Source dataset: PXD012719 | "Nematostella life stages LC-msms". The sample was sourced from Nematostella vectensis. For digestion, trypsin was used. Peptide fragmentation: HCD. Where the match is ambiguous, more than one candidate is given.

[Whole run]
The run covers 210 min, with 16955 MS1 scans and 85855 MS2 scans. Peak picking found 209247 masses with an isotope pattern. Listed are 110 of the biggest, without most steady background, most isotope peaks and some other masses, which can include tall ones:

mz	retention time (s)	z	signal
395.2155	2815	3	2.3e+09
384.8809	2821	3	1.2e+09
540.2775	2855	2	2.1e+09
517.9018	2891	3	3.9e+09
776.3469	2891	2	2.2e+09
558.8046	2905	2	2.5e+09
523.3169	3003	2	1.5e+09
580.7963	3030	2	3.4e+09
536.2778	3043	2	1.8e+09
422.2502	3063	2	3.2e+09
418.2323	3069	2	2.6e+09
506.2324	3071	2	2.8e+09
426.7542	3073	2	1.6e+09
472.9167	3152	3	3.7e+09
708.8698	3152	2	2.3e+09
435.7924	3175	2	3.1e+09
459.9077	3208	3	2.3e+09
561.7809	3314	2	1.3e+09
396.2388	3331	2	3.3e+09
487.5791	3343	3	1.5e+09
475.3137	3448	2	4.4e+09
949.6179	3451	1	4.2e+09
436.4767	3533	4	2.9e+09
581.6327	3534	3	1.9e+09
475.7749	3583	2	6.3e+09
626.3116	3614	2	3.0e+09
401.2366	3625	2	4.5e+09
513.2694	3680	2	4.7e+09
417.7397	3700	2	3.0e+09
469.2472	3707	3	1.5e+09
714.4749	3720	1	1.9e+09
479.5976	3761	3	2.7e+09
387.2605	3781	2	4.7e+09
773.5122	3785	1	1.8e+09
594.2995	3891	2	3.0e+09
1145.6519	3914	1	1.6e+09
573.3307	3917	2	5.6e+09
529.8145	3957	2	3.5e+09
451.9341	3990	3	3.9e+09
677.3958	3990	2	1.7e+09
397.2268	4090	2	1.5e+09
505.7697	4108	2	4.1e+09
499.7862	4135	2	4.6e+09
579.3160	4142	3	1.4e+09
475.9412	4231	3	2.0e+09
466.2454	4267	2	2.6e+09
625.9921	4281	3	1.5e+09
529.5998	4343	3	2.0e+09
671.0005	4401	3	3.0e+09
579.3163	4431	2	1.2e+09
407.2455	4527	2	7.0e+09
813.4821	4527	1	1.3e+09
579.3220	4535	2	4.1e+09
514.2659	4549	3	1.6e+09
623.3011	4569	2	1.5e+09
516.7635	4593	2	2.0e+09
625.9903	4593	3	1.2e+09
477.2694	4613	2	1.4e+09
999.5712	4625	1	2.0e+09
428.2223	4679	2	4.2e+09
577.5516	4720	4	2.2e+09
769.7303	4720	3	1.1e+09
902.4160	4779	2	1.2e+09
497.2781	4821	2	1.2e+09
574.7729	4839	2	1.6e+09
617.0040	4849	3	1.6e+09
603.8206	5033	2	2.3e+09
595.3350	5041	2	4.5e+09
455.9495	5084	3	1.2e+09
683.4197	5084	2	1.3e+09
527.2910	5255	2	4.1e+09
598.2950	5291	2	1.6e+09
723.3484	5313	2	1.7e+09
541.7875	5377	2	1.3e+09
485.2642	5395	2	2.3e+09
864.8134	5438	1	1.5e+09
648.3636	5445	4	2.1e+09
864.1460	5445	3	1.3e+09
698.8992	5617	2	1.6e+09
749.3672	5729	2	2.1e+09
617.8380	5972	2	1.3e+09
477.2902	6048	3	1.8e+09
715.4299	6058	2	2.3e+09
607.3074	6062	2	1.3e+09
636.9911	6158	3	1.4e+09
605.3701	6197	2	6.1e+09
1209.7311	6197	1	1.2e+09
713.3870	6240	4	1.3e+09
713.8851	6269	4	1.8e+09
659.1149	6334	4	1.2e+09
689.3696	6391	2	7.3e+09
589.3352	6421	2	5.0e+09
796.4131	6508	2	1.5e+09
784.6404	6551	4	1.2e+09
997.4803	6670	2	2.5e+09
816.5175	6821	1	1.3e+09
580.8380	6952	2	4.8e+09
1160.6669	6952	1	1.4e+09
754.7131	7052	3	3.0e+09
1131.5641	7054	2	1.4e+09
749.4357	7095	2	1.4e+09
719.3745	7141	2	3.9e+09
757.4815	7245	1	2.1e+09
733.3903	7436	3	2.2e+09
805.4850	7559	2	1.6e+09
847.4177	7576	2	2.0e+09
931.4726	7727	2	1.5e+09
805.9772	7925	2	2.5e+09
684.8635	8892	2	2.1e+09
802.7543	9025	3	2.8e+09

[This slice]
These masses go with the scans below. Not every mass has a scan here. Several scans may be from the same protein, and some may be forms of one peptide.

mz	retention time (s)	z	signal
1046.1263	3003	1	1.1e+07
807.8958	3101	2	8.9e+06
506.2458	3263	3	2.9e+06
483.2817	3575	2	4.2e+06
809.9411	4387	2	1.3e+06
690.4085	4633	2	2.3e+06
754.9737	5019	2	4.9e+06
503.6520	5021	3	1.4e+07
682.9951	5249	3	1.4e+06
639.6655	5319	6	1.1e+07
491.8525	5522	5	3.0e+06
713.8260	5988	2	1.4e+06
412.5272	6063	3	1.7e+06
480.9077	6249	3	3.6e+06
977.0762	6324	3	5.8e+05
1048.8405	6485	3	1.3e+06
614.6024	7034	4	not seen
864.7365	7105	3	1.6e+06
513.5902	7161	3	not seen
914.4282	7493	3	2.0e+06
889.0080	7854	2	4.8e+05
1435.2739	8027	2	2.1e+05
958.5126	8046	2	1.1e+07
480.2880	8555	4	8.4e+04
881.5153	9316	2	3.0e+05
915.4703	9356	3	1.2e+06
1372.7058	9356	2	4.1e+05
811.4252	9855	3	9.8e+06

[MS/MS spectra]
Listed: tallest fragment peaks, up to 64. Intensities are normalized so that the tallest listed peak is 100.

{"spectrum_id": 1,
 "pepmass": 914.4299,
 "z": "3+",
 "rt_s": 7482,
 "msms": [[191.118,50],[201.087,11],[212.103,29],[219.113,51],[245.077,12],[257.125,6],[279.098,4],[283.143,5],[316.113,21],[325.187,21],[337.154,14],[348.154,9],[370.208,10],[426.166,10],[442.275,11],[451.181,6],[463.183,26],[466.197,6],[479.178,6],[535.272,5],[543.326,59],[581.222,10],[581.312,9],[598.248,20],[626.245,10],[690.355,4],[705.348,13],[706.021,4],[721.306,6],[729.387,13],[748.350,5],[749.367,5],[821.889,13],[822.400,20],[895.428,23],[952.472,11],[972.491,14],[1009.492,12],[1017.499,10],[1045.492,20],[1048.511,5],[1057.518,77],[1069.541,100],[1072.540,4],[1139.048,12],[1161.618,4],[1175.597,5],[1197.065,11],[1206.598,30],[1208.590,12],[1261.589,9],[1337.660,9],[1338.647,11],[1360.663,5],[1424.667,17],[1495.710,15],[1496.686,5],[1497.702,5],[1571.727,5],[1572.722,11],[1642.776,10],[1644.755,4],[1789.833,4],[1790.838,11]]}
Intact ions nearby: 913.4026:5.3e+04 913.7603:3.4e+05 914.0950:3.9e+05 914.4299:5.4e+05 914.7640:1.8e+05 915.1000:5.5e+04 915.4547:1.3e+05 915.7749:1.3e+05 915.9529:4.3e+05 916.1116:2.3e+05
Fragment assignments:
| m/z | ion |
|---|---|
| 1069.541 | y10 |
| 1057.518 | y19++ |
| 543.326 | y5 |
| 219.113 | b2 |
| 191.118 | a2 |
| 1206.598 | y11 |
| 212.103 | PN internal |
| 463.183 | b4 |
| 895.428 | y16++ |
| 325.187 | PNI internal |
| 316.113 | AED internal |
| 598.248 | a5 |
| 1424.667 | y13 |
| 1495.710 | y14 |
| 972.491 | y9 |
| 821.889 | y15++ |
| 729.387 | y7 |
| 1139.048 | y20++ |
| 245.077 | ED internal |
| 201.087 | AE internal |
| 442.275 | y4 |
| 1790.838 | y16 isotope |
| 626.245 | b5 |
| 1642.776 | y15 |
| 348.154 | b3 |
| 479.178 | AEDY internal |
| 1048.511 | y19-H2O++ |
| 535.272 | y10++ |
| 748.350 | y14++ |
| 1789.833 | y16 |
| 279.098 | DY internal |
What it could be:
* FAEDYPNIFFASMHPGWADTPAVR via the M+2 peak | 99%
Source protein: Dehydrogenase/reductase SDR family member 12 (NEMVEDRAFT_v1g187531, A7SAC3)

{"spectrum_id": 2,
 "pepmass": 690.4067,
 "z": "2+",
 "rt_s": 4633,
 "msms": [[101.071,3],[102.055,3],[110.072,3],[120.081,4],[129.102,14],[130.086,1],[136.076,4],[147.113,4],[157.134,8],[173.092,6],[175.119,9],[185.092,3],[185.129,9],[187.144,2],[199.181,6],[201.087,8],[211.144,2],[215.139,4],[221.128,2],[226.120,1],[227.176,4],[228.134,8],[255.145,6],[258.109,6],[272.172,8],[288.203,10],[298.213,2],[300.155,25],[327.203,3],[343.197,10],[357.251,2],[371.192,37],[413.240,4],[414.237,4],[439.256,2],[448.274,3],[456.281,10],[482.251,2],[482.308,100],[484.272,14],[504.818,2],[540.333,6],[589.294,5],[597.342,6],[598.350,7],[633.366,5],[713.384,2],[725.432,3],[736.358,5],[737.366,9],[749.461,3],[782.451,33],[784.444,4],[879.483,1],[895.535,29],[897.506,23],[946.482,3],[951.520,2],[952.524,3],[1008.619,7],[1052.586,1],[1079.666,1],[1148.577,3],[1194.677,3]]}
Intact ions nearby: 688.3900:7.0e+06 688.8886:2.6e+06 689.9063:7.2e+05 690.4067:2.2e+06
Fragment assignments:
| m/z | ion |
|---|---|
| 482.308 | y4 |
| 371.192 | b4 |
| 782.451 | y7 |
| 895.535 | y8 |
| 300.155 | b3 |
| 897.506 | b9 |
| 484.272 | b5 |
| 343.197 | a4 |
| 456.281 | a5 |
| 175.119 | y1 |
| 185.129 | b2 |
| 157.134 | a2 |
| 272.172 | y2 |
| 1008.619 | y9 |
| 598.350 | y5 isotope |
| 255.145 | y2-NH3 |
| 597.342 | y5 |
| 540.333 | y10++ |
| 258.109 | ADA internal |
| 199.181 | IL-CO internal |
| 633.366 | y12++ |
| 414.237 | LGKD internal |
| 413.240 | DAIL internal |
| 227.176 | IL internal |
| 725.432 | y6 |
| 448.274 | y8++ |
| 1194.677 | y11 |
| 504.818 | y9++ |
| 211.144 | PL internal |
| 298.213 | AIL internal |
| 1079.666 | y10 |
What it could be:
* IADAILGKDPLPR via the M+1 peak | 99%
Source protein: Glucose-methanol-choline oxidoreductase N-terminal domain-containing protein (NEMVEDRAFT_v1g112198, A7SBJ6)

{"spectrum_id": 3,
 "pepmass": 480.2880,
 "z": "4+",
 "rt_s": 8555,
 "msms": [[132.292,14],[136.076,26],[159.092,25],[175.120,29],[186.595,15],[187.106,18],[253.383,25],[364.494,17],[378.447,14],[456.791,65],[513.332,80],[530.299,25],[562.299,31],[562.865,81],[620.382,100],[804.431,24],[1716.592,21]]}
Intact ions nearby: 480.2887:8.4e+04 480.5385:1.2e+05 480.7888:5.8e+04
Fragment assignments:
| m/z | ion |
|---|---|
| 620.382 | y10++ |
| 562.865 | y9++ |
| 513.332 | y8++ |
| 456.791 | y7++ |
| 562.299 | b5-H2O |
| 175.120 | y1 |
What it could be:
* LHESIVDVIINLLQRR | 90%
Source protein: dynamin GTPase (NEMVEDRAFT_v1g191557, A7SN34)

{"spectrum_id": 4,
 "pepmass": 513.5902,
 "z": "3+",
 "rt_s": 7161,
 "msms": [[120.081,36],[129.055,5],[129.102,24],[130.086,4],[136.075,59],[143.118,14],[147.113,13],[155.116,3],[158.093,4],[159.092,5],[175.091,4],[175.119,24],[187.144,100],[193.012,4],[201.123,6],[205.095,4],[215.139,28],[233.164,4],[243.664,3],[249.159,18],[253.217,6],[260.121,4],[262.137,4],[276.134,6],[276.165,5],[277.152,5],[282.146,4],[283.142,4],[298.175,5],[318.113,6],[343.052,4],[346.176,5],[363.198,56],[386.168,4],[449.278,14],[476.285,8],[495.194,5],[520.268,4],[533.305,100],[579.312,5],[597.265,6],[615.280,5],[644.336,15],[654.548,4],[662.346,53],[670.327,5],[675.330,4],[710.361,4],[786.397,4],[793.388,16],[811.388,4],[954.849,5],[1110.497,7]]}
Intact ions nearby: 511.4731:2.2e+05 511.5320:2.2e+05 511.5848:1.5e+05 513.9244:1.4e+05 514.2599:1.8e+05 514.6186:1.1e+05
Fragment assignments:
| m/z | ion |
|---|---|
| 533.305 | y5 |
| 187.144 | a2 |
| 363.198 | y3 |
| 662.346 | y6 |
| 215.139 | b2 |
| 175.119 | y1 |
| 793.388 | y7 |
| 644.336 | y6-H2O |
| 476.285 | y4 |
| 1110.497 | y10 |
| 201.123 | LS internal |
| 318.113 | MDA internal |
| 346.176 | y3-NH3 |
| 298.175 | b3-H2O |
| 276.165 | y2 |
| 710.361 | y13-H2O++ |
| 158.093 | y1-NH3 |
What it could be:
* TLTIMDAMEGLSTR | 99%
Source protein: dynamin GTPase (NEMVEDRAFT_v1g191557, A7SN34)

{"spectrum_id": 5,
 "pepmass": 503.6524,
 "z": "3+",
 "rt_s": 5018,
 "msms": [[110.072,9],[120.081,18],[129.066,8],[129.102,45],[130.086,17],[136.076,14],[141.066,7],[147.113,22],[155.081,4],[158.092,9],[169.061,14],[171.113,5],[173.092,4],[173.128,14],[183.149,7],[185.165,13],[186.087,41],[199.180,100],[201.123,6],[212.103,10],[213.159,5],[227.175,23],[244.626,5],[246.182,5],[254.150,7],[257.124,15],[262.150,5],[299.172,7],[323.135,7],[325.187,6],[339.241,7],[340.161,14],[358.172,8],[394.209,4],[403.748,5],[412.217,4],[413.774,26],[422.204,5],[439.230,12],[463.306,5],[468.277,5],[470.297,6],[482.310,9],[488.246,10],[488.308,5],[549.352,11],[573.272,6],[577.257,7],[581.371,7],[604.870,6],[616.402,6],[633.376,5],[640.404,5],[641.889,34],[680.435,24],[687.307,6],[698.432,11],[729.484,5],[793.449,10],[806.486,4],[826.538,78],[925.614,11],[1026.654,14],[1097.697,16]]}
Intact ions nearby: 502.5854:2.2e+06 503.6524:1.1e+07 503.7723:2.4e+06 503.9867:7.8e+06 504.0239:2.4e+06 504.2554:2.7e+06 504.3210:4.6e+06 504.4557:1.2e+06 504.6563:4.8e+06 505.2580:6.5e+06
Fragment assignments:
| m/z | ion |
|---|---|
| 199.180 | a2 |
| 826.538 | y7 |
| 129.102 | y1-H2O |
| 186.087 | GQ internal |
| 641.889 | y12++ |
| 413.774 | y7++ |
| 680.435 | PLKELV internal |
| 227.175 | b2 |
| 147.113 | y1 |
| 130.086 | y1-NH3 |
| 1097.697 | y10 |
| 257.124 | GQA internal |
| 173.128 | TV-CO internal |
| 1026.654 | y9 |
| 185.165 | LV-CO internal |
| 549.352 | y10++ |
| 698.432 | y13++ |
| 925.614 | y8 |
| 158.092 | GQ-CO internal |
| 358.172 | GQAT internal |
| 299.172 | LGQ internal |
| 339.241 | PLK internal |
| 201.123 | TV internal |
| 616.402 | y5 |
| 470.297 | y4-H2O |
| 604.870 | y11-NH3++ |
| 463.306 | y8++ |
| 488.308 | y4 |
| 246.182 | y2 |
| 213.159 | LV internal |
| 729.484 | y6 |
| 633.376 | y12-NH3++ |
| 171.113 | LG internal |
| 173.092 | AT internal |
| 155.081 | AT-H2O internal |
What it could be:
* LLGQATVPLKELVK | 99%
Source protein: C2 domain-containing protein (NEMVEDRAFT_v1g212291, A7SHB9)

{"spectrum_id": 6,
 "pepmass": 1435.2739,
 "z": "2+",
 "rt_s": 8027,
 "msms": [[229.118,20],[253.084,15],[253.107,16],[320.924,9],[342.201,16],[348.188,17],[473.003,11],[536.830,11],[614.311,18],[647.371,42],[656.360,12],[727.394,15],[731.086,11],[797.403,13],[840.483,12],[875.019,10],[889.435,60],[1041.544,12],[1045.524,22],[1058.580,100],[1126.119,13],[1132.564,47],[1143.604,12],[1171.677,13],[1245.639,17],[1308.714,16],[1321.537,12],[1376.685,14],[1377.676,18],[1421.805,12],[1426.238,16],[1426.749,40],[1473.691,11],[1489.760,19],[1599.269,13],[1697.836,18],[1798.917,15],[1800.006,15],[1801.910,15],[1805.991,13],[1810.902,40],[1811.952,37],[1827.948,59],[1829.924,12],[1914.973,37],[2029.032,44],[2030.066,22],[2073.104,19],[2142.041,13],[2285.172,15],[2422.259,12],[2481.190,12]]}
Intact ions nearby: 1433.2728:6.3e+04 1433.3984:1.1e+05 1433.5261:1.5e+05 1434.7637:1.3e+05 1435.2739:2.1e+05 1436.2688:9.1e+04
Fragment assignments:
| m/z | ion |
|---|---|
| 889.435 | y8 |
| 1827.948 | y17 |
| 1132.564 | y11 |
| 2029.032 | y19 |
| 1426.749 | p-NH3++ isotope |
| 1810.902 | y17-NH3 |
| 1914.973 | y18 |
| 1045.524 | y10 |
| 229.118 | b2 |
| 1489.760 | y14 |
| 1245.639 | y12 |
| 342.201 | b3 |
| 1426.238 | p-NH3++ |
| 727.394 | b8 |
| 1376.685 | y13 |
| 1805.991 | b18-H2O |
| 840.483 | b9 |
| 1041.544 | b11 |
| 656.360 | b7 |
What it could be:
* EVIISGGAINSPQLLMLSGVGNAEELTR via the M+1 peak | 90%
Source protein: Glucose-methanol-choline oxidoreductase N-terminal domain-containing protein (NEMVEDRAFT_v1g112198, A7SBJ6)

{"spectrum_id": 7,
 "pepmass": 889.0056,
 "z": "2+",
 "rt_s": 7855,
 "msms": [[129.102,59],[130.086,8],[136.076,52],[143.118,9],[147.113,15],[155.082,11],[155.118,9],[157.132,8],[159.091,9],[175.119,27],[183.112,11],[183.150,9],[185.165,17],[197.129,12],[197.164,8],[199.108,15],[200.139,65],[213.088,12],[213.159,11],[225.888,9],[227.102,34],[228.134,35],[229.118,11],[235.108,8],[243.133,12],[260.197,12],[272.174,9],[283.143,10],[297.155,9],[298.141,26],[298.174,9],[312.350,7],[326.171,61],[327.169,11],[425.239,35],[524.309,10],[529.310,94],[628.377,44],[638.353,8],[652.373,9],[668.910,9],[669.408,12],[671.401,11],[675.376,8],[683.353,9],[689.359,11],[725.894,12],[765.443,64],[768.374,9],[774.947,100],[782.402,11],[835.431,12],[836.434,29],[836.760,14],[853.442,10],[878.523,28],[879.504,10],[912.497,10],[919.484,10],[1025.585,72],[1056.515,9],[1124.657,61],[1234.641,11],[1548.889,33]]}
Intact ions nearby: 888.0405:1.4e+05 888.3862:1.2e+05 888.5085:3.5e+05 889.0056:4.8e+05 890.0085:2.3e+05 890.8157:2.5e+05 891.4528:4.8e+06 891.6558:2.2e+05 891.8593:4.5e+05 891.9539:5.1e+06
Fragment assignments:
| m/z | ion |
|---|---|
| 774.947 | y14++ |
| 529.310 | y5 |
| 1025.585 | y9 |
| 200.139 | a2 |
| 765.443 | y7 |
| 326.171 | LPD internal |
| 1124.657 | y10 |
| 628.377 | y6 |
| 425.239 | PDLV internal |
| 228.134 | b2 |
| 1548.889 | y14 |
| 878.523 | y8 |
| 175.119 | y1 |
| 185.165 | LV-CO internal |
| 213.088 | PD internal |
| 197.129 | VP internal |
| 669.408 | y12++ isotope |
| 229.118 | DL internal |
| 213.159 | LV internal |
| 879.504 | p-H2O++ |
| 524.309 | PDLVV internal |
| 298.174 | PSL internal |
| 652.373 | b6 |
| 668.910 | y12++ |
What it could be:
* NLPDLVVFLHVPSLGR via the M+1 peak | 75%
* N(+0.98)LPDLVVFLHVPSLGR | 10%
The extra dalton could be deamidation or an isotope peak.
Source protein: Small ribosomal subunit protein uS2m (NEMVEDRAFT_v1g2729, A7SZR8)

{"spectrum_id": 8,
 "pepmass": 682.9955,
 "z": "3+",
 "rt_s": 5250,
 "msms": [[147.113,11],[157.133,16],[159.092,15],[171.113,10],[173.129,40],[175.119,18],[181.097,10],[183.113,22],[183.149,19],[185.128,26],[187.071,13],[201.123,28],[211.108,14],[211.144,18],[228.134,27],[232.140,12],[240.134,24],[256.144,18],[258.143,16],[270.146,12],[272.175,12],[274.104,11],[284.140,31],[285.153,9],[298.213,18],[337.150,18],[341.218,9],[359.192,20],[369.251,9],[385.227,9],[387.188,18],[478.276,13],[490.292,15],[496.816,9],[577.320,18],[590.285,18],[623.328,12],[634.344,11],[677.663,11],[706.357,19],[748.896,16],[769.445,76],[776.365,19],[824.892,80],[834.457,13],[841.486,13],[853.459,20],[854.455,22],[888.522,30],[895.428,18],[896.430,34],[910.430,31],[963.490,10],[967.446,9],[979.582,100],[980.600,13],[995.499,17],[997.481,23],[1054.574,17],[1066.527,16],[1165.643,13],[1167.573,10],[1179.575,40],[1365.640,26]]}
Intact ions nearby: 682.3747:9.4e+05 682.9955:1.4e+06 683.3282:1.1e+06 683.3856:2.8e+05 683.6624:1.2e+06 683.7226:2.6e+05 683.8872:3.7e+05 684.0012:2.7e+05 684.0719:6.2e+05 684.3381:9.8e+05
Fragment assignments:
| m/z | ion |
|---|---|
| 824.892 | y13++ |
| 1179.575 | y10 |
| 910.430 | y15++ |
| 228.134 | b2 |
| 1365.640 | y11 |
| 706.357 | y6 |
| 776.365 | y12++ |
| 387.188 | EEK internal |
| 577.320 | y5 |
| 175.119 | y1 |
| 590.285 | y10++ |
| 159.092 | Imm-W |
| 211.108 | b2-NH3 |
| 834.457 | y7 |
| 963.490 | y8 |
| 967.446 | y16++ |
| 285.153 | b3 |
What it could be:
* LNGNPWWSEEKESIMAR | 99%
Source protein: Uncharacterized protein (NEMVEDRAFT_v1g162633, A7RTU8)

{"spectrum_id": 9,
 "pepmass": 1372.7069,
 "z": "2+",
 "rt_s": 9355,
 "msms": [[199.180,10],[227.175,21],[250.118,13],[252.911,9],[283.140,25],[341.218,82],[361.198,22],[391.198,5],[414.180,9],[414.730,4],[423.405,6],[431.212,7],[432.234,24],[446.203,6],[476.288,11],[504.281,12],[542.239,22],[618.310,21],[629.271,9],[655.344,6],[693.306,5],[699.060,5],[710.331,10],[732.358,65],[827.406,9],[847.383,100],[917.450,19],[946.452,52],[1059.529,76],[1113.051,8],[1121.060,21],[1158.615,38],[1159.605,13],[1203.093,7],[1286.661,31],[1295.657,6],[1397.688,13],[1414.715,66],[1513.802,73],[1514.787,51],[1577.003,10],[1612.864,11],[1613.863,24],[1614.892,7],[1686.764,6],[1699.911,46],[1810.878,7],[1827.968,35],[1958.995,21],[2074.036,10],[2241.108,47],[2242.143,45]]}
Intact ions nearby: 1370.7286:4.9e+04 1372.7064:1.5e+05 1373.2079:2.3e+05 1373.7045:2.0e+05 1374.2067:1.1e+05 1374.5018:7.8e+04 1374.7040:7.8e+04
Fragment assignments:
| m/z | ion |
|---|---|
| 847.383 | y6 |
| 341.218 | b3 |
| 1059.529 | y8 |
| 1513.802 | y12 |
| 1414.715 | y11 |
| 732.358 | y5 |
| 946.452 | y7 |
| 2241.108 | y19 |
| 1699.911 | y14 |
| 1158.615 | y9 |
| 1827.968 | y15 |
| 1286.661 | y10 |
| 283.140 | PAN internal |
| 432.234 | y3 |
| 361.198 | y2 |
| 542.239 | PANMQ internal |
| 1958.995 | y16 |
| 227.175 | b2 |
| 1121.060 | y19++ |
| 618.310 | y4 |
| 917.450 | b8 |
| 1397.688 | y11-NH3 |
| 504.281 | b4 |
| 1612.864 | y13 |
| 476.288 | a4 |
| 199.180 | a2 |
| 414.180 | PANM internal |
| 629.271 | PANMQS internal |
| 655.344 | b6-NH3 |
| 446.203 | NYPA internal |
| 391.198 | INY internal |
What it could be:
* LINYPANMQSVVQQVLVDNWAWR | 99%
Source protein: Uncharacterized protein (NEMVEDRAFT_v1g162633, A7RTU8)

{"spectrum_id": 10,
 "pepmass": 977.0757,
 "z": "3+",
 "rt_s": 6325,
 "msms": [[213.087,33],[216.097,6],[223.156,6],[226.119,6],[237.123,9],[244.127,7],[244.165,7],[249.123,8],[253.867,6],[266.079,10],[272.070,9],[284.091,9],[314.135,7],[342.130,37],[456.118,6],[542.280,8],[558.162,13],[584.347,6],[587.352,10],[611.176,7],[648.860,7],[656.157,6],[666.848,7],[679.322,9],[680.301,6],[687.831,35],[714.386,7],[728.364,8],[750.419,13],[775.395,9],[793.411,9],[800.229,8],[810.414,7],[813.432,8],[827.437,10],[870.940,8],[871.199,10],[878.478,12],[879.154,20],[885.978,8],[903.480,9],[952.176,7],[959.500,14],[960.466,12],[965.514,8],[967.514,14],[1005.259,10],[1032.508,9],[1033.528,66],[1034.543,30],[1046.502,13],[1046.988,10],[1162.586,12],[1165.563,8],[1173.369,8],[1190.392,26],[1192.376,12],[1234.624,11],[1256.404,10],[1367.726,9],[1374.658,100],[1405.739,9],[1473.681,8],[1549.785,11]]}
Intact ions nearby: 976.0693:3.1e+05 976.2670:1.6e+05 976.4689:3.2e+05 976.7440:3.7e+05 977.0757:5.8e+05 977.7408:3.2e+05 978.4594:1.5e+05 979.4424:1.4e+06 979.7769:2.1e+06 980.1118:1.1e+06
Fragment assignments: none made
What it could be: not identified

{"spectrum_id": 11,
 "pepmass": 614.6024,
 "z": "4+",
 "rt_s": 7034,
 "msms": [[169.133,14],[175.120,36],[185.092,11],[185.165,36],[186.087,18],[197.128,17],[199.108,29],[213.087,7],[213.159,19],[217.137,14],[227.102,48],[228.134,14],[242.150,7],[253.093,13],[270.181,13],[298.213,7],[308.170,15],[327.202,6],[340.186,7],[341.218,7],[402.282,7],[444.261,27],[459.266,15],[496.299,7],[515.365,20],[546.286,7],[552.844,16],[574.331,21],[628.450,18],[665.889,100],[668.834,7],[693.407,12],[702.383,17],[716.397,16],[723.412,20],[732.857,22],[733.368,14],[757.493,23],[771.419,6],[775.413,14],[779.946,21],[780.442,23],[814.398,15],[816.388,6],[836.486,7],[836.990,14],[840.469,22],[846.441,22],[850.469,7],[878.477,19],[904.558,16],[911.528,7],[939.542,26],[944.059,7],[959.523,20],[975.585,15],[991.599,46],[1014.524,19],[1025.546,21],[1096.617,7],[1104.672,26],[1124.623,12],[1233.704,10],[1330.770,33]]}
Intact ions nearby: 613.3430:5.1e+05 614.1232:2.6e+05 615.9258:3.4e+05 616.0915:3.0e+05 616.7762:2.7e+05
Fragment assignments:
| m/z | ion |
|---|---|
| 665.889 | y11++ |
| 227.102 | PE internal |
| 991.599 | y8 |
| 175.120 | y1 |
| 185.165 | LV-CO internal |
| 1330.770 | y11 |
| 199.108 | PE-CO internal |
| 444.261 | y11+++ |
| 1104.672 | y9 |
| 780.442 | y13-NH3++ |
| 757.493 | y6 |
| 779.946 | y13-H2O++ |
| 1025.546 | b10 |
| 515.365 | y4 |
| 723.412 | y19+++ |
| 213.159 | LV internal |
| 878.477 | b9 |
| 628.450 | y5 |
| 186.087 | b2 |
| 197.128 | VP internal |
| 552.844 | y9++ |
| 904.558 | y7 |
| 836.990 | y14-NH3++ |
| 169.133 | VP-CO internal |
| 1124.623 | b11 |
| 1233.704 | y10 |
| 402.282 | y3 |
| 1096.617 | a11 |
| 496.299 | y8++ |
| 836.486 | y14-H2O++ |
| 340.186 | PEI internal |
What it could be:
* NATGPRPALFVPEISFELLVKR via the M+1 peak | 99%
Source protein: dynamin GTPase (NEMVEDRAFT_v1g191557, A7SN34)

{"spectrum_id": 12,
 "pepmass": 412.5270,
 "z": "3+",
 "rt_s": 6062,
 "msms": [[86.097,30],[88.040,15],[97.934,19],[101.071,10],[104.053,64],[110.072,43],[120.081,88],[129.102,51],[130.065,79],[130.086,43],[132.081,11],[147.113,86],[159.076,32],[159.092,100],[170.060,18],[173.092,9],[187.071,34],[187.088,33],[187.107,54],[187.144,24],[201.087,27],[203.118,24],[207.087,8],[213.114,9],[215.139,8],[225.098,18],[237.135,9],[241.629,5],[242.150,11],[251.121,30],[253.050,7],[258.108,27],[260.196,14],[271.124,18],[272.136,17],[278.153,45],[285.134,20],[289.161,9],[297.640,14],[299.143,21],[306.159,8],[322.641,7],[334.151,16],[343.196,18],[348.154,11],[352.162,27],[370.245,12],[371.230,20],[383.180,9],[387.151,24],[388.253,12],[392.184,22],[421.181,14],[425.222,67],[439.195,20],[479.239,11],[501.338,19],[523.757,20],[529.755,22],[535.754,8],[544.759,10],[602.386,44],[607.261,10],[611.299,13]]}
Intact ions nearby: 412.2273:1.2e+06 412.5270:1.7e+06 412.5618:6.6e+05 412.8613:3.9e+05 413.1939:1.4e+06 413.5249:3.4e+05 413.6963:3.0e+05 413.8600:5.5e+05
Fragment assignments:
| m/z | ion |
|---|---|
| 159.092 | Imm-W |
| 120.081 | Imm-F |
| 147.113 | y1 |
| 425.222 | y3 |
| 104.053 | Imm-M |
| 187.107 | a2 |
| 129.102 | y1-H2O |
| 278.153 | y2 |
| 130.086 | y1-NH3 |
| 110.072 | Imm-H |
| 352.162 | b3 |
| 439.195 | b4 |
| 225.098 | HS internal |
| 334.151 | b3-H2O |
| 88.040 | a1 |
| 297.640 | y4-NH3++ |
| 421.181 | b4-H2O |
| 611.299 | y4 |
| 607.261 | b5-H2O |
| 237.135 | VH internal |
| 213.114 | y3++ |
| 207.087 | HS-H2O internal |
| 306.159 | y4++ |
What it could be:
* DVHSWWFMK | 99%
Source protein: Uncharacterized protein (NEMVEDRAFT_v1g162633, A7RTU8)

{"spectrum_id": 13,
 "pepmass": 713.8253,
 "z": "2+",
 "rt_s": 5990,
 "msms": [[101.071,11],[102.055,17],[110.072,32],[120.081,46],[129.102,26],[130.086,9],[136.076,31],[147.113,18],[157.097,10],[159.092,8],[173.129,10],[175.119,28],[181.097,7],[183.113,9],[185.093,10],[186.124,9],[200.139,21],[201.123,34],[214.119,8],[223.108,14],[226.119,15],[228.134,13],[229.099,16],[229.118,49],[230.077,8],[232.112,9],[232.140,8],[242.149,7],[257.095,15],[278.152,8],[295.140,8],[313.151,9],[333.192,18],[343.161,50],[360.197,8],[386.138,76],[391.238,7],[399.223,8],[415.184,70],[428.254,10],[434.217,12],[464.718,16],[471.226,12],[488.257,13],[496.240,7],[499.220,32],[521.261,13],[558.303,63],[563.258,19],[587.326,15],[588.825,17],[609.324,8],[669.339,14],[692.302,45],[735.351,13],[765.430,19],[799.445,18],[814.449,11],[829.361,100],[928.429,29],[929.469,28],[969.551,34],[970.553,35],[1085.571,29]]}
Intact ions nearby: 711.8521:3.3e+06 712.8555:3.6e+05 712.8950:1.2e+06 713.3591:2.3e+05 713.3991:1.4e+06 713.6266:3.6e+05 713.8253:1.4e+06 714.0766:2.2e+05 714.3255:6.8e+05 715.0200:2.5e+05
Fragment assignments:
| m/z | ion |
|---|---|
| 829.361 | y6 |
| 386.138 | b3 |
| 415.184 | y6++ |
| 692.302 | y5 |
| 110.072 | Imm-H |
| 499.220 | b4 |
| 928.429 | y7 |
| 175.119 | y1 |
| 563.258 | y4 |
| 102.055 | Imm-E |
| 464.718 | y7++ |
| 229.099 | a2 |
| 257.095 | b2 |
| 521.261 | y8++ |
| 735.351 | b6 |
| 471.226 | a4 |
| 434.217 | y3 |
| 101.071 | Imm-Q |
What it could be:
* C(+39.99)IELVHEEMQR | 75%
Source protein: dynamin GTPase (NEMVEDRAFT_v1g191557, A7SN34), if the peptide is right

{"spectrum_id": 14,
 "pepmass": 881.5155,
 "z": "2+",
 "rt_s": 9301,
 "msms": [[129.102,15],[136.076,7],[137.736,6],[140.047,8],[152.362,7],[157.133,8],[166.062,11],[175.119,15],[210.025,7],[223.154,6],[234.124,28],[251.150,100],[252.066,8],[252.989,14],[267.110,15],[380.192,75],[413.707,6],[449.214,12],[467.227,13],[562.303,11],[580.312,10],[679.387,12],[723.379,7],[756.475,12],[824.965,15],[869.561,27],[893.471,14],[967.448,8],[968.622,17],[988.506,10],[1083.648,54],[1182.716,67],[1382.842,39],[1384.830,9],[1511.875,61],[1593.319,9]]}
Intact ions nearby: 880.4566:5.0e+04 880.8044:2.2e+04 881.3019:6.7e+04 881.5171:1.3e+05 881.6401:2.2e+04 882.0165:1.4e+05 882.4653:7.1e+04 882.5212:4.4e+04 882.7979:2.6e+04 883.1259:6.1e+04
Fragment assignments:
| m/z | ion |
|---|---|
| 251.150 | b2 |
| 380.192 | b3 |
| 1182.716 | y10 |
| 1511.875 | y13 |
| 1083.648 | y9 |
| 1382.842 | y12 |
| 869.561 | y7 |
| 968.622 | y8 |
| 824.965 | y14++ |
| 267.110 | HE internal |
| 175.119 | y1 |
| 893.471 | b8 |
| 467.227 | b4 |
| 679.387 | b6 |
| 449.214 | b4-H2O |
| 756.475 | y6 |
| 562.303 | b5-H2O |
| 580.312 | b5 |
| 223.154 | a2 |
What it could be:
* LHESIVDVIINLLQR | 99%
Source protein: dynamin GTPase (NEMVEDRAFT_v1g191557, A7SN34)

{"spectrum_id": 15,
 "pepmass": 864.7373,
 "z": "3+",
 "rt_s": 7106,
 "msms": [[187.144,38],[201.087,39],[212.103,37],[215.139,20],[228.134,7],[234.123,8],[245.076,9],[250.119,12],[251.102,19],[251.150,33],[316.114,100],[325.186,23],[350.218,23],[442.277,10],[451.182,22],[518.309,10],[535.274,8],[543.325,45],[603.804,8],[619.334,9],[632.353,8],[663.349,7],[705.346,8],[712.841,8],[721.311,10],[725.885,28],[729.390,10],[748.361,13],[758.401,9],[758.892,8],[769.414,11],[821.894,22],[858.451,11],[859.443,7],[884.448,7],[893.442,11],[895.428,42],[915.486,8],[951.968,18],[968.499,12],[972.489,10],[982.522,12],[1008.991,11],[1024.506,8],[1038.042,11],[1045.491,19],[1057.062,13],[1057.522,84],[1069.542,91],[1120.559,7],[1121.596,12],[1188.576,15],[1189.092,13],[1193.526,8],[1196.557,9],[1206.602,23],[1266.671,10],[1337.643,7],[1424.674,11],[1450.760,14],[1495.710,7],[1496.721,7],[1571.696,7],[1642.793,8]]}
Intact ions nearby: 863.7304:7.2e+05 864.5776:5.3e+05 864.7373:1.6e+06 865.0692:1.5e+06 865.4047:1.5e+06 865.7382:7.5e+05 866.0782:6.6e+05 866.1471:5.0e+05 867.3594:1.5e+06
Fragment assignments:
| m/z | ion |
|---|---|
| 316.114 | b3 |
| 1069.542 | y10 |
| 1057.522 | y19++ |
| 543.325 | y5 |
| 895.428 | y16++ |
| 201.087 | b2 |
| 212.103 | PN internal |
| 1206.602 | y11 |
| 325.186 | PNI internal |
| 821.894 | y15++ |
| 951.968 | y17++ |
| 748.361 | y14++ |
| 1424.674 | y13 |
| 1008.991 | y18++ |
| 442.277 | y4 |
| 729.390 | y7 |
| 972.489 | y9 |
| 245.076 | ED internal |
| 1196.557 | y21++ |
| 535.274 | y10++ |
| 603.804 | y11++ |
| 1642.793 | y15 |
| 712.841 | y13++ |
| 1496.721 | y14 isotope |
| 1337.643 | y12 |
| 1495.710 | y14 |
| 228.134 | NI internal |
What it could be:
* AEDYPNIFFASMHPGWADTPAVR | 99%
Source protein: Dehydrogenase/reductase SDR family member 12 (NEMVEDRAFT_v1g187531, A7SAC3)

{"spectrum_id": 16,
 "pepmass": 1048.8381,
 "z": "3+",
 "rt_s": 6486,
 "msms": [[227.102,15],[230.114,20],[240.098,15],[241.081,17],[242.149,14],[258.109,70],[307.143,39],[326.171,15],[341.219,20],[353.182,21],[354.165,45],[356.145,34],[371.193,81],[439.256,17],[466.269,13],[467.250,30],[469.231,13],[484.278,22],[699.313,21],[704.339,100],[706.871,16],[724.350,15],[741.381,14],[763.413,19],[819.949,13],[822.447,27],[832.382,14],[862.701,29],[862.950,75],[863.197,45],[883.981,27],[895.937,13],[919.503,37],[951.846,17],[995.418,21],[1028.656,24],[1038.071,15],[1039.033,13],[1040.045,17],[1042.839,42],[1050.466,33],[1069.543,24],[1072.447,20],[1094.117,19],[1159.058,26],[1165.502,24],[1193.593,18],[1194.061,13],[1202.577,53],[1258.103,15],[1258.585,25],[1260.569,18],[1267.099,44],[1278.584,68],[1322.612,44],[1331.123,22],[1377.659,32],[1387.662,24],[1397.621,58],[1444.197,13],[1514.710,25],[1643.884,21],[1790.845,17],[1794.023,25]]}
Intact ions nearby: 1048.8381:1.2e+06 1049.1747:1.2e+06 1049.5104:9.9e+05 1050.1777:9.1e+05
Fragment assignments:
| m/z | ion |
|---|---|
| 704.339 | y6 |
| 371.193 | b3 |
| 258.109 | b2 |
| 1278.584 | y11 |
| 1202.577 | y21++ |
| 354.165 | b3-NH3 |
| 1267.099 | y22++ |
| 1322.612 | y23-NH3++ |
| 1042.839 | p-H2O+++ |
| 307.143 | y2 |
| 1050.466 | y9 |
| 1377.659 | y12 |
| 467.250 | b4-NH3 |
| 1159.058 | y20++ |
| 1258.585 | y22-NH3++ |
| 1514.710 | y13 |
| 1165.502 | y10 |
| 1387.662 | y24++ |
| 484.278 | b4 |
| 1331.123 | y23++ |
| 353.182 | b3-H2O |
| 230.114 | a2 |
| 1260.569 | y11-H2O |
| 1790.845 | y15 |
| 241.081 | b2-NH3 |
| 1258.103 | y22-H2O++ |
| 724.350 | b6-NH3 |
| 240.098 | b2-H2O |
| 741.381 | b6 |
| 242.149 | LQ internal |
| 1039.033 | b18-H2O++ |
| 1194.061 | y21-NH3++ |
| 466.269 | b4-H2O |
| 1444.197 | y25++ |
| 895.937 | y15++ |
What it could be:
* QELLQESGNQNIYLHVLDMSQPSNVC(+57.02)K | 99%
Source protein: Dehydrogenase/reductase SDR family member 12 (NEMVEDRAFT_v1g187531, A7SAC3)

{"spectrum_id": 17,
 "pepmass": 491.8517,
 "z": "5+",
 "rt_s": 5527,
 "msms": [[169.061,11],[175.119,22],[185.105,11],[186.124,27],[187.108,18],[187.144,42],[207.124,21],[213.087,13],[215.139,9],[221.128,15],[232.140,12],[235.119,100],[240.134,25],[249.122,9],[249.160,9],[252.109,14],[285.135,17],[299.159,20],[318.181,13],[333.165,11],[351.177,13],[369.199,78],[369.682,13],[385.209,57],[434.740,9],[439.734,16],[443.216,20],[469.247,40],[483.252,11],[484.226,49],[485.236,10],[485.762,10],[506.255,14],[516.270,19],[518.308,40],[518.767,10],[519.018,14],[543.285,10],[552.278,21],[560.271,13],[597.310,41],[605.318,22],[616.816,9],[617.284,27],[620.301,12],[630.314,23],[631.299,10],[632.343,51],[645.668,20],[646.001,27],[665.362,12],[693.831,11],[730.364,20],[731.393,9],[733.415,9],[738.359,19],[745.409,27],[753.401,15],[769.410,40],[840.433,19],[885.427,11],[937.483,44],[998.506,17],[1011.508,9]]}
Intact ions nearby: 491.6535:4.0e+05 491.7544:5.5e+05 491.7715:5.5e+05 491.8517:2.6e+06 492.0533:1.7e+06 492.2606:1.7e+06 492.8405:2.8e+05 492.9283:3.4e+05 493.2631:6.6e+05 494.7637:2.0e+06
Fragment assignments:
| m/z | ion |
|---|---|
| 369.199 | y3 |
| 385.209 | GVID internal |
| 484.226 | y4 |
| 937.483 | y9 |
| 597.310 | y5 |
| 469.247 | y9++ |
| 646.001 | y17+++ isotope |
| 175.119 | y1 |
| 299.159 | y5++ |
| 645.668 | y17+++ |
| 738.359 | PDIQFH internal |
| 840.433 | y8 |
| 753.401 | y7 |
| 232.140 | y2 |
| 620.301 | b11-H2O++ |
| 169.061 | b2-H2O |
| 185.105 | y3++ |
| 693.831 | b12-H2O++ |
What it could be:
* EGVPHPDIQFHFLPSGVIDHGR via the M+1 peak | 90%
Source protein: Glucose-methanol-choline oxidoreductase N-terminal domain-containing protein (NEMVEDRAFT_v1g112198, A7SBJ6)

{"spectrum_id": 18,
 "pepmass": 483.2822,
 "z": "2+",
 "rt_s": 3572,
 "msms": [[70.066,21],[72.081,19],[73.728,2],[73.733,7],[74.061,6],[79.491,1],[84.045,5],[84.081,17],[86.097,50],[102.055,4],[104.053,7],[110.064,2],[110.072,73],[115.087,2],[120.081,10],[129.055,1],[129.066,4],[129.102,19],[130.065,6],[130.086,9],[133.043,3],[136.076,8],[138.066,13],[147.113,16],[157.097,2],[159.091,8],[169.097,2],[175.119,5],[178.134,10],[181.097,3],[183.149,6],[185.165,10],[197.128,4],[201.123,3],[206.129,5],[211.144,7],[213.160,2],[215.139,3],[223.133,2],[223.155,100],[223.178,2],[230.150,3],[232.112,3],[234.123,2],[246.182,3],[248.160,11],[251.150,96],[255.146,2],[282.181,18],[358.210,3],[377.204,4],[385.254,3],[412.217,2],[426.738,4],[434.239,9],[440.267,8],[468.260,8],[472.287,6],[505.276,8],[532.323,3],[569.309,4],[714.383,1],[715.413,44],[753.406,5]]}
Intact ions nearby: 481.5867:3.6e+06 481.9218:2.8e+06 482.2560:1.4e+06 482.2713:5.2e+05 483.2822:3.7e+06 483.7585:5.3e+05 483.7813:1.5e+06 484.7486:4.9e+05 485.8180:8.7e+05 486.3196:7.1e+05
Fragment assignments:
| m/z | ion |
|---|---|
| 223.155 | a2 |
| 251.150 | b2 |
| 110.072 | Imm-H |
| 86.097 | Imm-L/I |
| 715.413 | y6 |
| 70.066 | Imm-P |
| 129.102 | y1-H2O |
| 282.181 | PLA internal |
| 84.081 | Imm-K-NH3 |
| 147.113 | y1 |
| 248.160 | y2 |
| 130.086 | y1-NH3 |
| 434.239 | y3 |
| 159.091 | Imm-W |
| 468.260 | PLAW internal |
| 505.276 | y4 |
| 211.144 | LP internal |
| 74.061 | Imm-T |
| 183.149 | LP-CO internal |
| 569.309 | PLAWT internal |
| 358.210 | y6++ |
| 230.150 | y2-H2O |
| 532.323 | b5 |
What it could be:
* HLPLAWTK | 99%
Source protein: Dehydrogenase/reductase SDR family member 12 (NEMVEDRAFT_v1g187531, A7SAC3)

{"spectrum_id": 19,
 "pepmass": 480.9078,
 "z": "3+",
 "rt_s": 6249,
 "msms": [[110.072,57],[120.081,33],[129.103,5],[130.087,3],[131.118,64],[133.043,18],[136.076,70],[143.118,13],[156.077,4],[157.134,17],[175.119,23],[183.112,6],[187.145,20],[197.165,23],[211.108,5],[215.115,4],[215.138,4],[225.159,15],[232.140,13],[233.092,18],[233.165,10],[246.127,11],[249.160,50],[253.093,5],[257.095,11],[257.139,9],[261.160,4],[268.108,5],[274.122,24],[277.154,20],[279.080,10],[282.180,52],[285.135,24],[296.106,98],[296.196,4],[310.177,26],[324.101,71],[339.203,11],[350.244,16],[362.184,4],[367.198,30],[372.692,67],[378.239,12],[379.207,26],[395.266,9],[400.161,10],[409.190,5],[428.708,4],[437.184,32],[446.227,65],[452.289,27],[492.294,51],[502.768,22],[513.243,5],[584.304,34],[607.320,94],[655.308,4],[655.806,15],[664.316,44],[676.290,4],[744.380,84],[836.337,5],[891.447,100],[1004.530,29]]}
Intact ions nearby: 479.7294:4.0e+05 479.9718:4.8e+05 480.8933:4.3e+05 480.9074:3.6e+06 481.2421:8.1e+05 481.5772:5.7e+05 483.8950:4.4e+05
Fragment assignments:
| m/z | ion |
|---|---|
| 891.447 | y7 |
| 296.106 | C(+57.02)Y-CO internal |
| 607.320 | y5 |
| 744.380 | y6 |
| 324.101 | C(+57.02)Y internal |
| 136.076 | Imm-Y |
| 372.692 | y6++ |
| 446.227 | y7++ |
| 110.072 | Imm-H |
| 492.294 | y4 |
| 249.160 | YI-CO internal |
| 664.316 | y10++ |
| 584.304 | y9++ |
| 120.081 | Imm-F |
| 437.184 | b3 |
| 1004.530 | y8 |
| 379.207 | y3 |
| 285.135 | FH internal |
| 274.122 | b2 |
| 175.119 | y1 |
| 502.768 | y8++ |
| 277.154 | YI internal |
| 133.043 | Imm-C(cam) |
| 655.806 | y10-NH3++ |
| 232.140 | y2 |
| 246.127 | a2 |
| 233.165 | IF-CO internal |
| 400.161 | FHD internal |
| 257.139 | FH-CO internal |
| 253.093 | HD internal |
| 513.243 | IFHD internal |
| 409.190 | a3 |
| 362.184 | y3-NH3 |
| 655.308 | y10-H2O++ |
| 261.160 | IF internal |
| 215.115 | y2-NH3 |
What it could be:
* IC(+57.02)YIFHDIFGR | 99%
Source protein: dynamin GTPase (NEMVEDRAFT_v1g191557, A7SN34)

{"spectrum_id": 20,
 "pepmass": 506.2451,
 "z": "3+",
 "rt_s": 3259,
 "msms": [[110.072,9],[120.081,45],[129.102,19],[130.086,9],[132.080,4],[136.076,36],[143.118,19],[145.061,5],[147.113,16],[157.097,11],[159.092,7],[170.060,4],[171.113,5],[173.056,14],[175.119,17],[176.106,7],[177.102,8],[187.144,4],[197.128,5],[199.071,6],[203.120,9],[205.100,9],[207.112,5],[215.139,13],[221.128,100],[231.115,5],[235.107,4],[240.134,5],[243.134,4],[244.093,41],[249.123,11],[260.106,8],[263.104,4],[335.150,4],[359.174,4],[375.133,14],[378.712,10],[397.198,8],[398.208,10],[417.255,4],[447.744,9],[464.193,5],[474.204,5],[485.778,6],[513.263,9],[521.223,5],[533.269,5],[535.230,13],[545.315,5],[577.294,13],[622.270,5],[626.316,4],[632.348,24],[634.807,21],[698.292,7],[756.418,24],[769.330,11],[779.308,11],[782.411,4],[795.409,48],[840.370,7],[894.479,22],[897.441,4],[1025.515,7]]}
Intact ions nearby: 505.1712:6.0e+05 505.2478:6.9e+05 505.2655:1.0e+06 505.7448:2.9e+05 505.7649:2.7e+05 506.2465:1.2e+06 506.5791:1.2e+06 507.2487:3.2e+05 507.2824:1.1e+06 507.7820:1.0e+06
Fragment assignments:
| m/z | ion |
|---|---|
| 221.128 | a2 |
| 795.409 | y6 |
| 120.081 | Imm-F |
| 244.093 | DGA internal |
| 136.076 | Imm-Y |
| 632.348 | y5 |
| 894.479 | y7 |
| 634.807 | y11++ |
| 175.119 | y1 |
| 173.056 | DG internal |
| 375.133 | DGAM internal |
| 577.294 | y10++ |
| 249.123 | b2 |
| 398.208 | y6++ |
| 447.744 | y7++ |
| 513.263 | y8++ |
| 260.106 | GAM internal |
| 1025.515 | y8 |
| 145.061 | DG-CO internal |
| 545.315 | y4 |
| 231.115 | b2-H2O |
| 359.174 | GAMV internal |
| 417.255 | y3 |
| 263.104 | FD internal |
| 235.107 | FD-CO internal |
What it could be:
* TFDGAMVYSQNKR | 99%
Source protein: Dehydrogenase/reductase SDR family member 12 (NEMVEDRAFT_v1g187531, A7SAC3)

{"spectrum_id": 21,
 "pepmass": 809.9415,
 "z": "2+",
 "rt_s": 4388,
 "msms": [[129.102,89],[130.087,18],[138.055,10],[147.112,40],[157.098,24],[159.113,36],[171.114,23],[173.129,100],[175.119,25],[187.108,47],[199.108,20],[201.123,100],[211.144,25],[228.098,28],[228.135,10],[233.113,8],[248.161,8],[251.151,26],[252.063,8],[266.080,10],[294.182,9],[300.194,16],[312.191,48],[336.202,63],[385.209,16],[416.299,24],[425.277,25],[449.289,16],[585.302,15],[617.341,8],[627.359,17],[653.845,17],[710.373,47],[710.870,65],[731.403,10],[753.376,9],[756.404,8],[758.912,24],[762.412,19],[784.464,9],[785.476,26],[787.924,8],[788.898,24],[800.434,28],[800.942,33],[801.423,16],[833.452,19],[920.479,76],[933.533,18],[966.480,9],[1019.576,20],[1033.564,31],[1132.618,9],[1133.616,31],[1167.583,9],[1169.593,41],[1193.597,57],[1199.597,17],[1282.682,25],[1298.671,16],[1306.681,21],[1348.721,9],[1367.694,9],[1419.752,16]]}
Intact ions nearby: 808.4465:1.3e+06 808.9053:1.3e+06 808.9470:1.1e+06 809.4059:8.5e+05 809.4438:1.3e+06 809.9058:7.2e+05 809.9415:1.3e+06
Fragment assignments:
| m/z | ion |
|---|---|
| 920.479 | y9 |
| 1193.597 | y11 |
| 312.191 | b3 |
| 800.942 | p-H2O++ isotope |
| 1033.564 | y10 |
| 800.434 | p-H2O++ |
| 175.119 | y1 |
| 425.277 | b4 |
| 416.299 | y3 |
| 758.912 | y14++ |
| 171.114 | a2 |
| 1306.681 | y12 |
| 199.108 | b2 |
| 762.412 | y7 |
| 833.452 | y8 |
| 653.845 | y12++ |
| 1419.752 | y13 |
| 585.302 | b5 |
| 294.182 | b3-H2O |
What it could be:
* TPLLC(+57.02)ISASGSDKLR via the M+1 peak | 99%
Source protein: Uncharacterized protein (NEMVEDRAFT_v1g162633, A7RTU8)

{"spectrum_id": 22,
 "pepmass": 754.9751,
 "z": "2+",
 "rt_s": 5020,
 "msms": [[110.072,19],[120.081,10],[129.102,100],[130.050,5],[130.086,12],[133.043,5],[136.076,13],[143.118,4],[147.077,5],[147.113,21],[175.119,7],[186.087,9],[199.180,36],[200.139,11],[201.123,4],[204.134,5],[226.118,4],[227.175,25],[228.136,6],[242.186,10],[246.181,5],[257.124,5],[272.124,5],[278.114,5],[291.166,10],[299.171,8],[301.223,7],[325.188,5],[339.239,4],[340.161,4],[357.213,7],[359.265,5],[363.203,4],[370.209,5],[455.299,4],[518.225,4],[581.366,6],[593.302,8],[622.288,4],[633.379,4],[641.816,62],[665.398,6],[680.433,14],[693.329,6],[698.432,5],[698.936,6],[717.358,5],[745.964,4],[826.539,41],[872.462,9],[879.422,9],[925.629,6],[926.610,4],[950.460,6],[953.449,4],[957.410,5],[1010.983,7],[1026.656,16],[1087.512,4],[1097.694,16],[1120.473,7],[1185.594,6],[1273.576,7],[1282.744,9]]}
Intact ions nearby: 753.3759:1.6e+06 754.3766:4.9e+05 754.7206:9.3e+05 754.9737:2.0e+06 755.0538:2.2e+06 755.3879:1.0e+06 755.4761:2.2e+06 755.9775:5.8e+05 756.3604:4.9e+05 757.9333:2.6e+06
The same neutral mass as scan 5, at another charge and at about the same time. Shared peaks include that scan's b2, y1, y2, y7, y9, y10 and y13++.
Fragment assignments:
| m/z | ion |
|---|---|
| 129.102 | y1-H2O |
| 826.539 | y7 |
| 199.180 | a2 |
| 227.175 | b2 |
| 147.113 | y1 |
| 1026.656 | y9 |
| 1097.694 | y10 |
| 680.433 | PLKELV internal |
| 130.086 | y1-NH3 |
| 299.171 | LGQ internal |
| 581.366 | PLKEL internal |
| 665.398 | b7-H2O |
| 698.936 | y13++ isotope |
| 257.124 | GQA internal |
| 246.181 | y2 |
| 698.432 | y13++ |
| 370.209 | LGQA internal |
| 359.265 | y3 |
| 339.239 | PLK internal |
| 633.379 | y12-NH3++ |
| 745.964 | p-H2O++ |
What it could be:
* LLGQATVPLKELVK | 99%
Source protein: C2 domain-containing protein (NEMVEDRAFT_v1g212291, A7SHB9)

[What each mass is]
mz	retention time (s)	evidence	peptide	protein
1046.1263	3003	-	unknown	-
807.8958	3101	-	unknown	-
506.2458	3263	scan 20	TFDGAMVYSQNKR	Dehydrogenase/reductase SDR family member 12 (A7SAC3)
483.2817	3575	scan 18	HLPLAWTK	Dehydrogenase/reductase SDR family member 12 (A7SAC3)
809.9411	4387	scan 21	TPLLC(+57.02)ISASGSDKLR via the M+1 peak	Uncharacterized protein (A7RTU8)
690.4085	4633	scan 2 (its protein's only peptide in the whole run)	IADAILGKDPLPR via the M+1 peak	Glucose-methanol-choline oxidoreductase N-terminal domain-containing protein (A7SBJ6) (rests on one peptide)
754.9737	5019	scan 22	LLGQATVPLKELVK	C2 domain-containing protein (A7SHB9)
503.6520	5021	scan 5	LLGQATVPLKELVK	C2 domain-containing protein (A7SHB9)
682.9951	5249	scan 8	LNGNPWWSEEKESIMAR	Uncharacterized protein (A7RTU8)
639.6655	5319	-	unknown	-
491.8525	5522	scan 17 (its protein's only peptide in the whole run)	EGVPHPDIQFHFLPSGVIDHGR via the M+1 peak	Glucose-methanol-choline oxidoreductase N-terminal domain-containing protein (A7SBJ6) (rests on one peptide)
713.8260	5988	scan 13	C(+39.99)IELVHEEMQR (uncertain)	dynamin GTPase (A7SN34), if the peptide is right
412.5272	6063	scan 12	DVHSWWFMK	Uncharacterized protein (A7RTU8)
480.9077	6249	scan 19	IC(+57.02)YIFHDIFGR	dynamin GTPase (A7SN34)
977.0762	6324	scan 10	unknown	-
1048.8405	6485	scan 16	QELLQESGNQNIYLHVLDMSQPSNVC(+57.02)K	Dehydrogenase/reductase SDR family member 12 (A7SAC3)
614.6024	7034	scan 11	NATGPRPALFVPEISFELLVKR via the M+1 peak	dynamin GTPase (A7SN34)
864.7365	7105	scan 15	AEDYPNIFFASMHPGWADTPAVR	Dehydrogenase/reductase SDR family member 12 (A7SAC3)
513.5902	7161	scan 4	TLTIMDAMEGLSTR	dynamin GTPase (A7SN34)
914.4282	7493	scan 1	FAEDYPNIFFASMHPGWADTPAVR via the M+2 peak	Dehydrogenase/reductase SDR family member 12 (A7SAC3)
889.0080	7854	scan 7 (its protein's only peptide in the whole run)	NLPDLVVFLHVPSLGR via the M+1 peak (uncertain)	Small ribosomal subunit protein uS2m (A7SZR8) (rests on one peptide)
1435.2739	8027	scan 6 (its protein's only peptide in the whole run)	EVIISGGAINSPQLLMLSGVGNAEELTR via the M+1 peak	Glucose-methanol-choline oxidoreductase N-terminal domain-containing protein (A7SBJ6) (rests on one peptide)
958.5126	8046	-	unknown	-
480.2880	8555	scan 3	LHESIVDVIINLLQRR	dynamin GTPase (A7SN34)
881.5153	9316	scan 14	LHESIVDVIINLLQR	dynamin GTPase (A7SN34)
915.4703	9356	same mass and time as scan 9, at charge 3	LINYPANMQSVVQQVLVDNWAWR	Uncharacterized protein (A7RTU8)
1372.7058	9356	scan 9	LINYPANMQSVVQQVLVDNWAWR	Uncharacterized protein (A7RTU8)
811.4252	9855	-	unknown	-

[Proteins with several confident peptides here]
- Scans 1, 15, 16, 18 and 20: 5 peptides of Dehydrogenase/reductase SDR family member 12 (NEMVEDRAFT_v1g187531, A7SAC3). These scans cover residues 85-111, 197-209, 218-241 and 292-299 of its 323 residues.
- Scans 2, 6 and 17: 3 peptides of Glucose-methanol-choline oxidoreductase N-terminal domain-containing protein (NEMVEDRAFT_v1g112198, A7SBJ6). These scans cover residues 57-84, 157-178 and 333-345 of its 359 residues.
- Scans 3, 4, 11, 14 and 19: 5 peptides of dynamin GTPase (NEMVEDRAFT_v1g191557, A7SN34). These scans cover residues 375-399, 407-428 and 468-483 of its 718 residues. Scan 13 may belong here too.
- Scans 8, 9, 12 and 21: 4 peptides of Uncharacterized protein (NEMVEDRAFT_v1g162633, A7RTU8). These scans cover residues 14-36, 53-69, 112-126 and 224-232 of its 251 residues.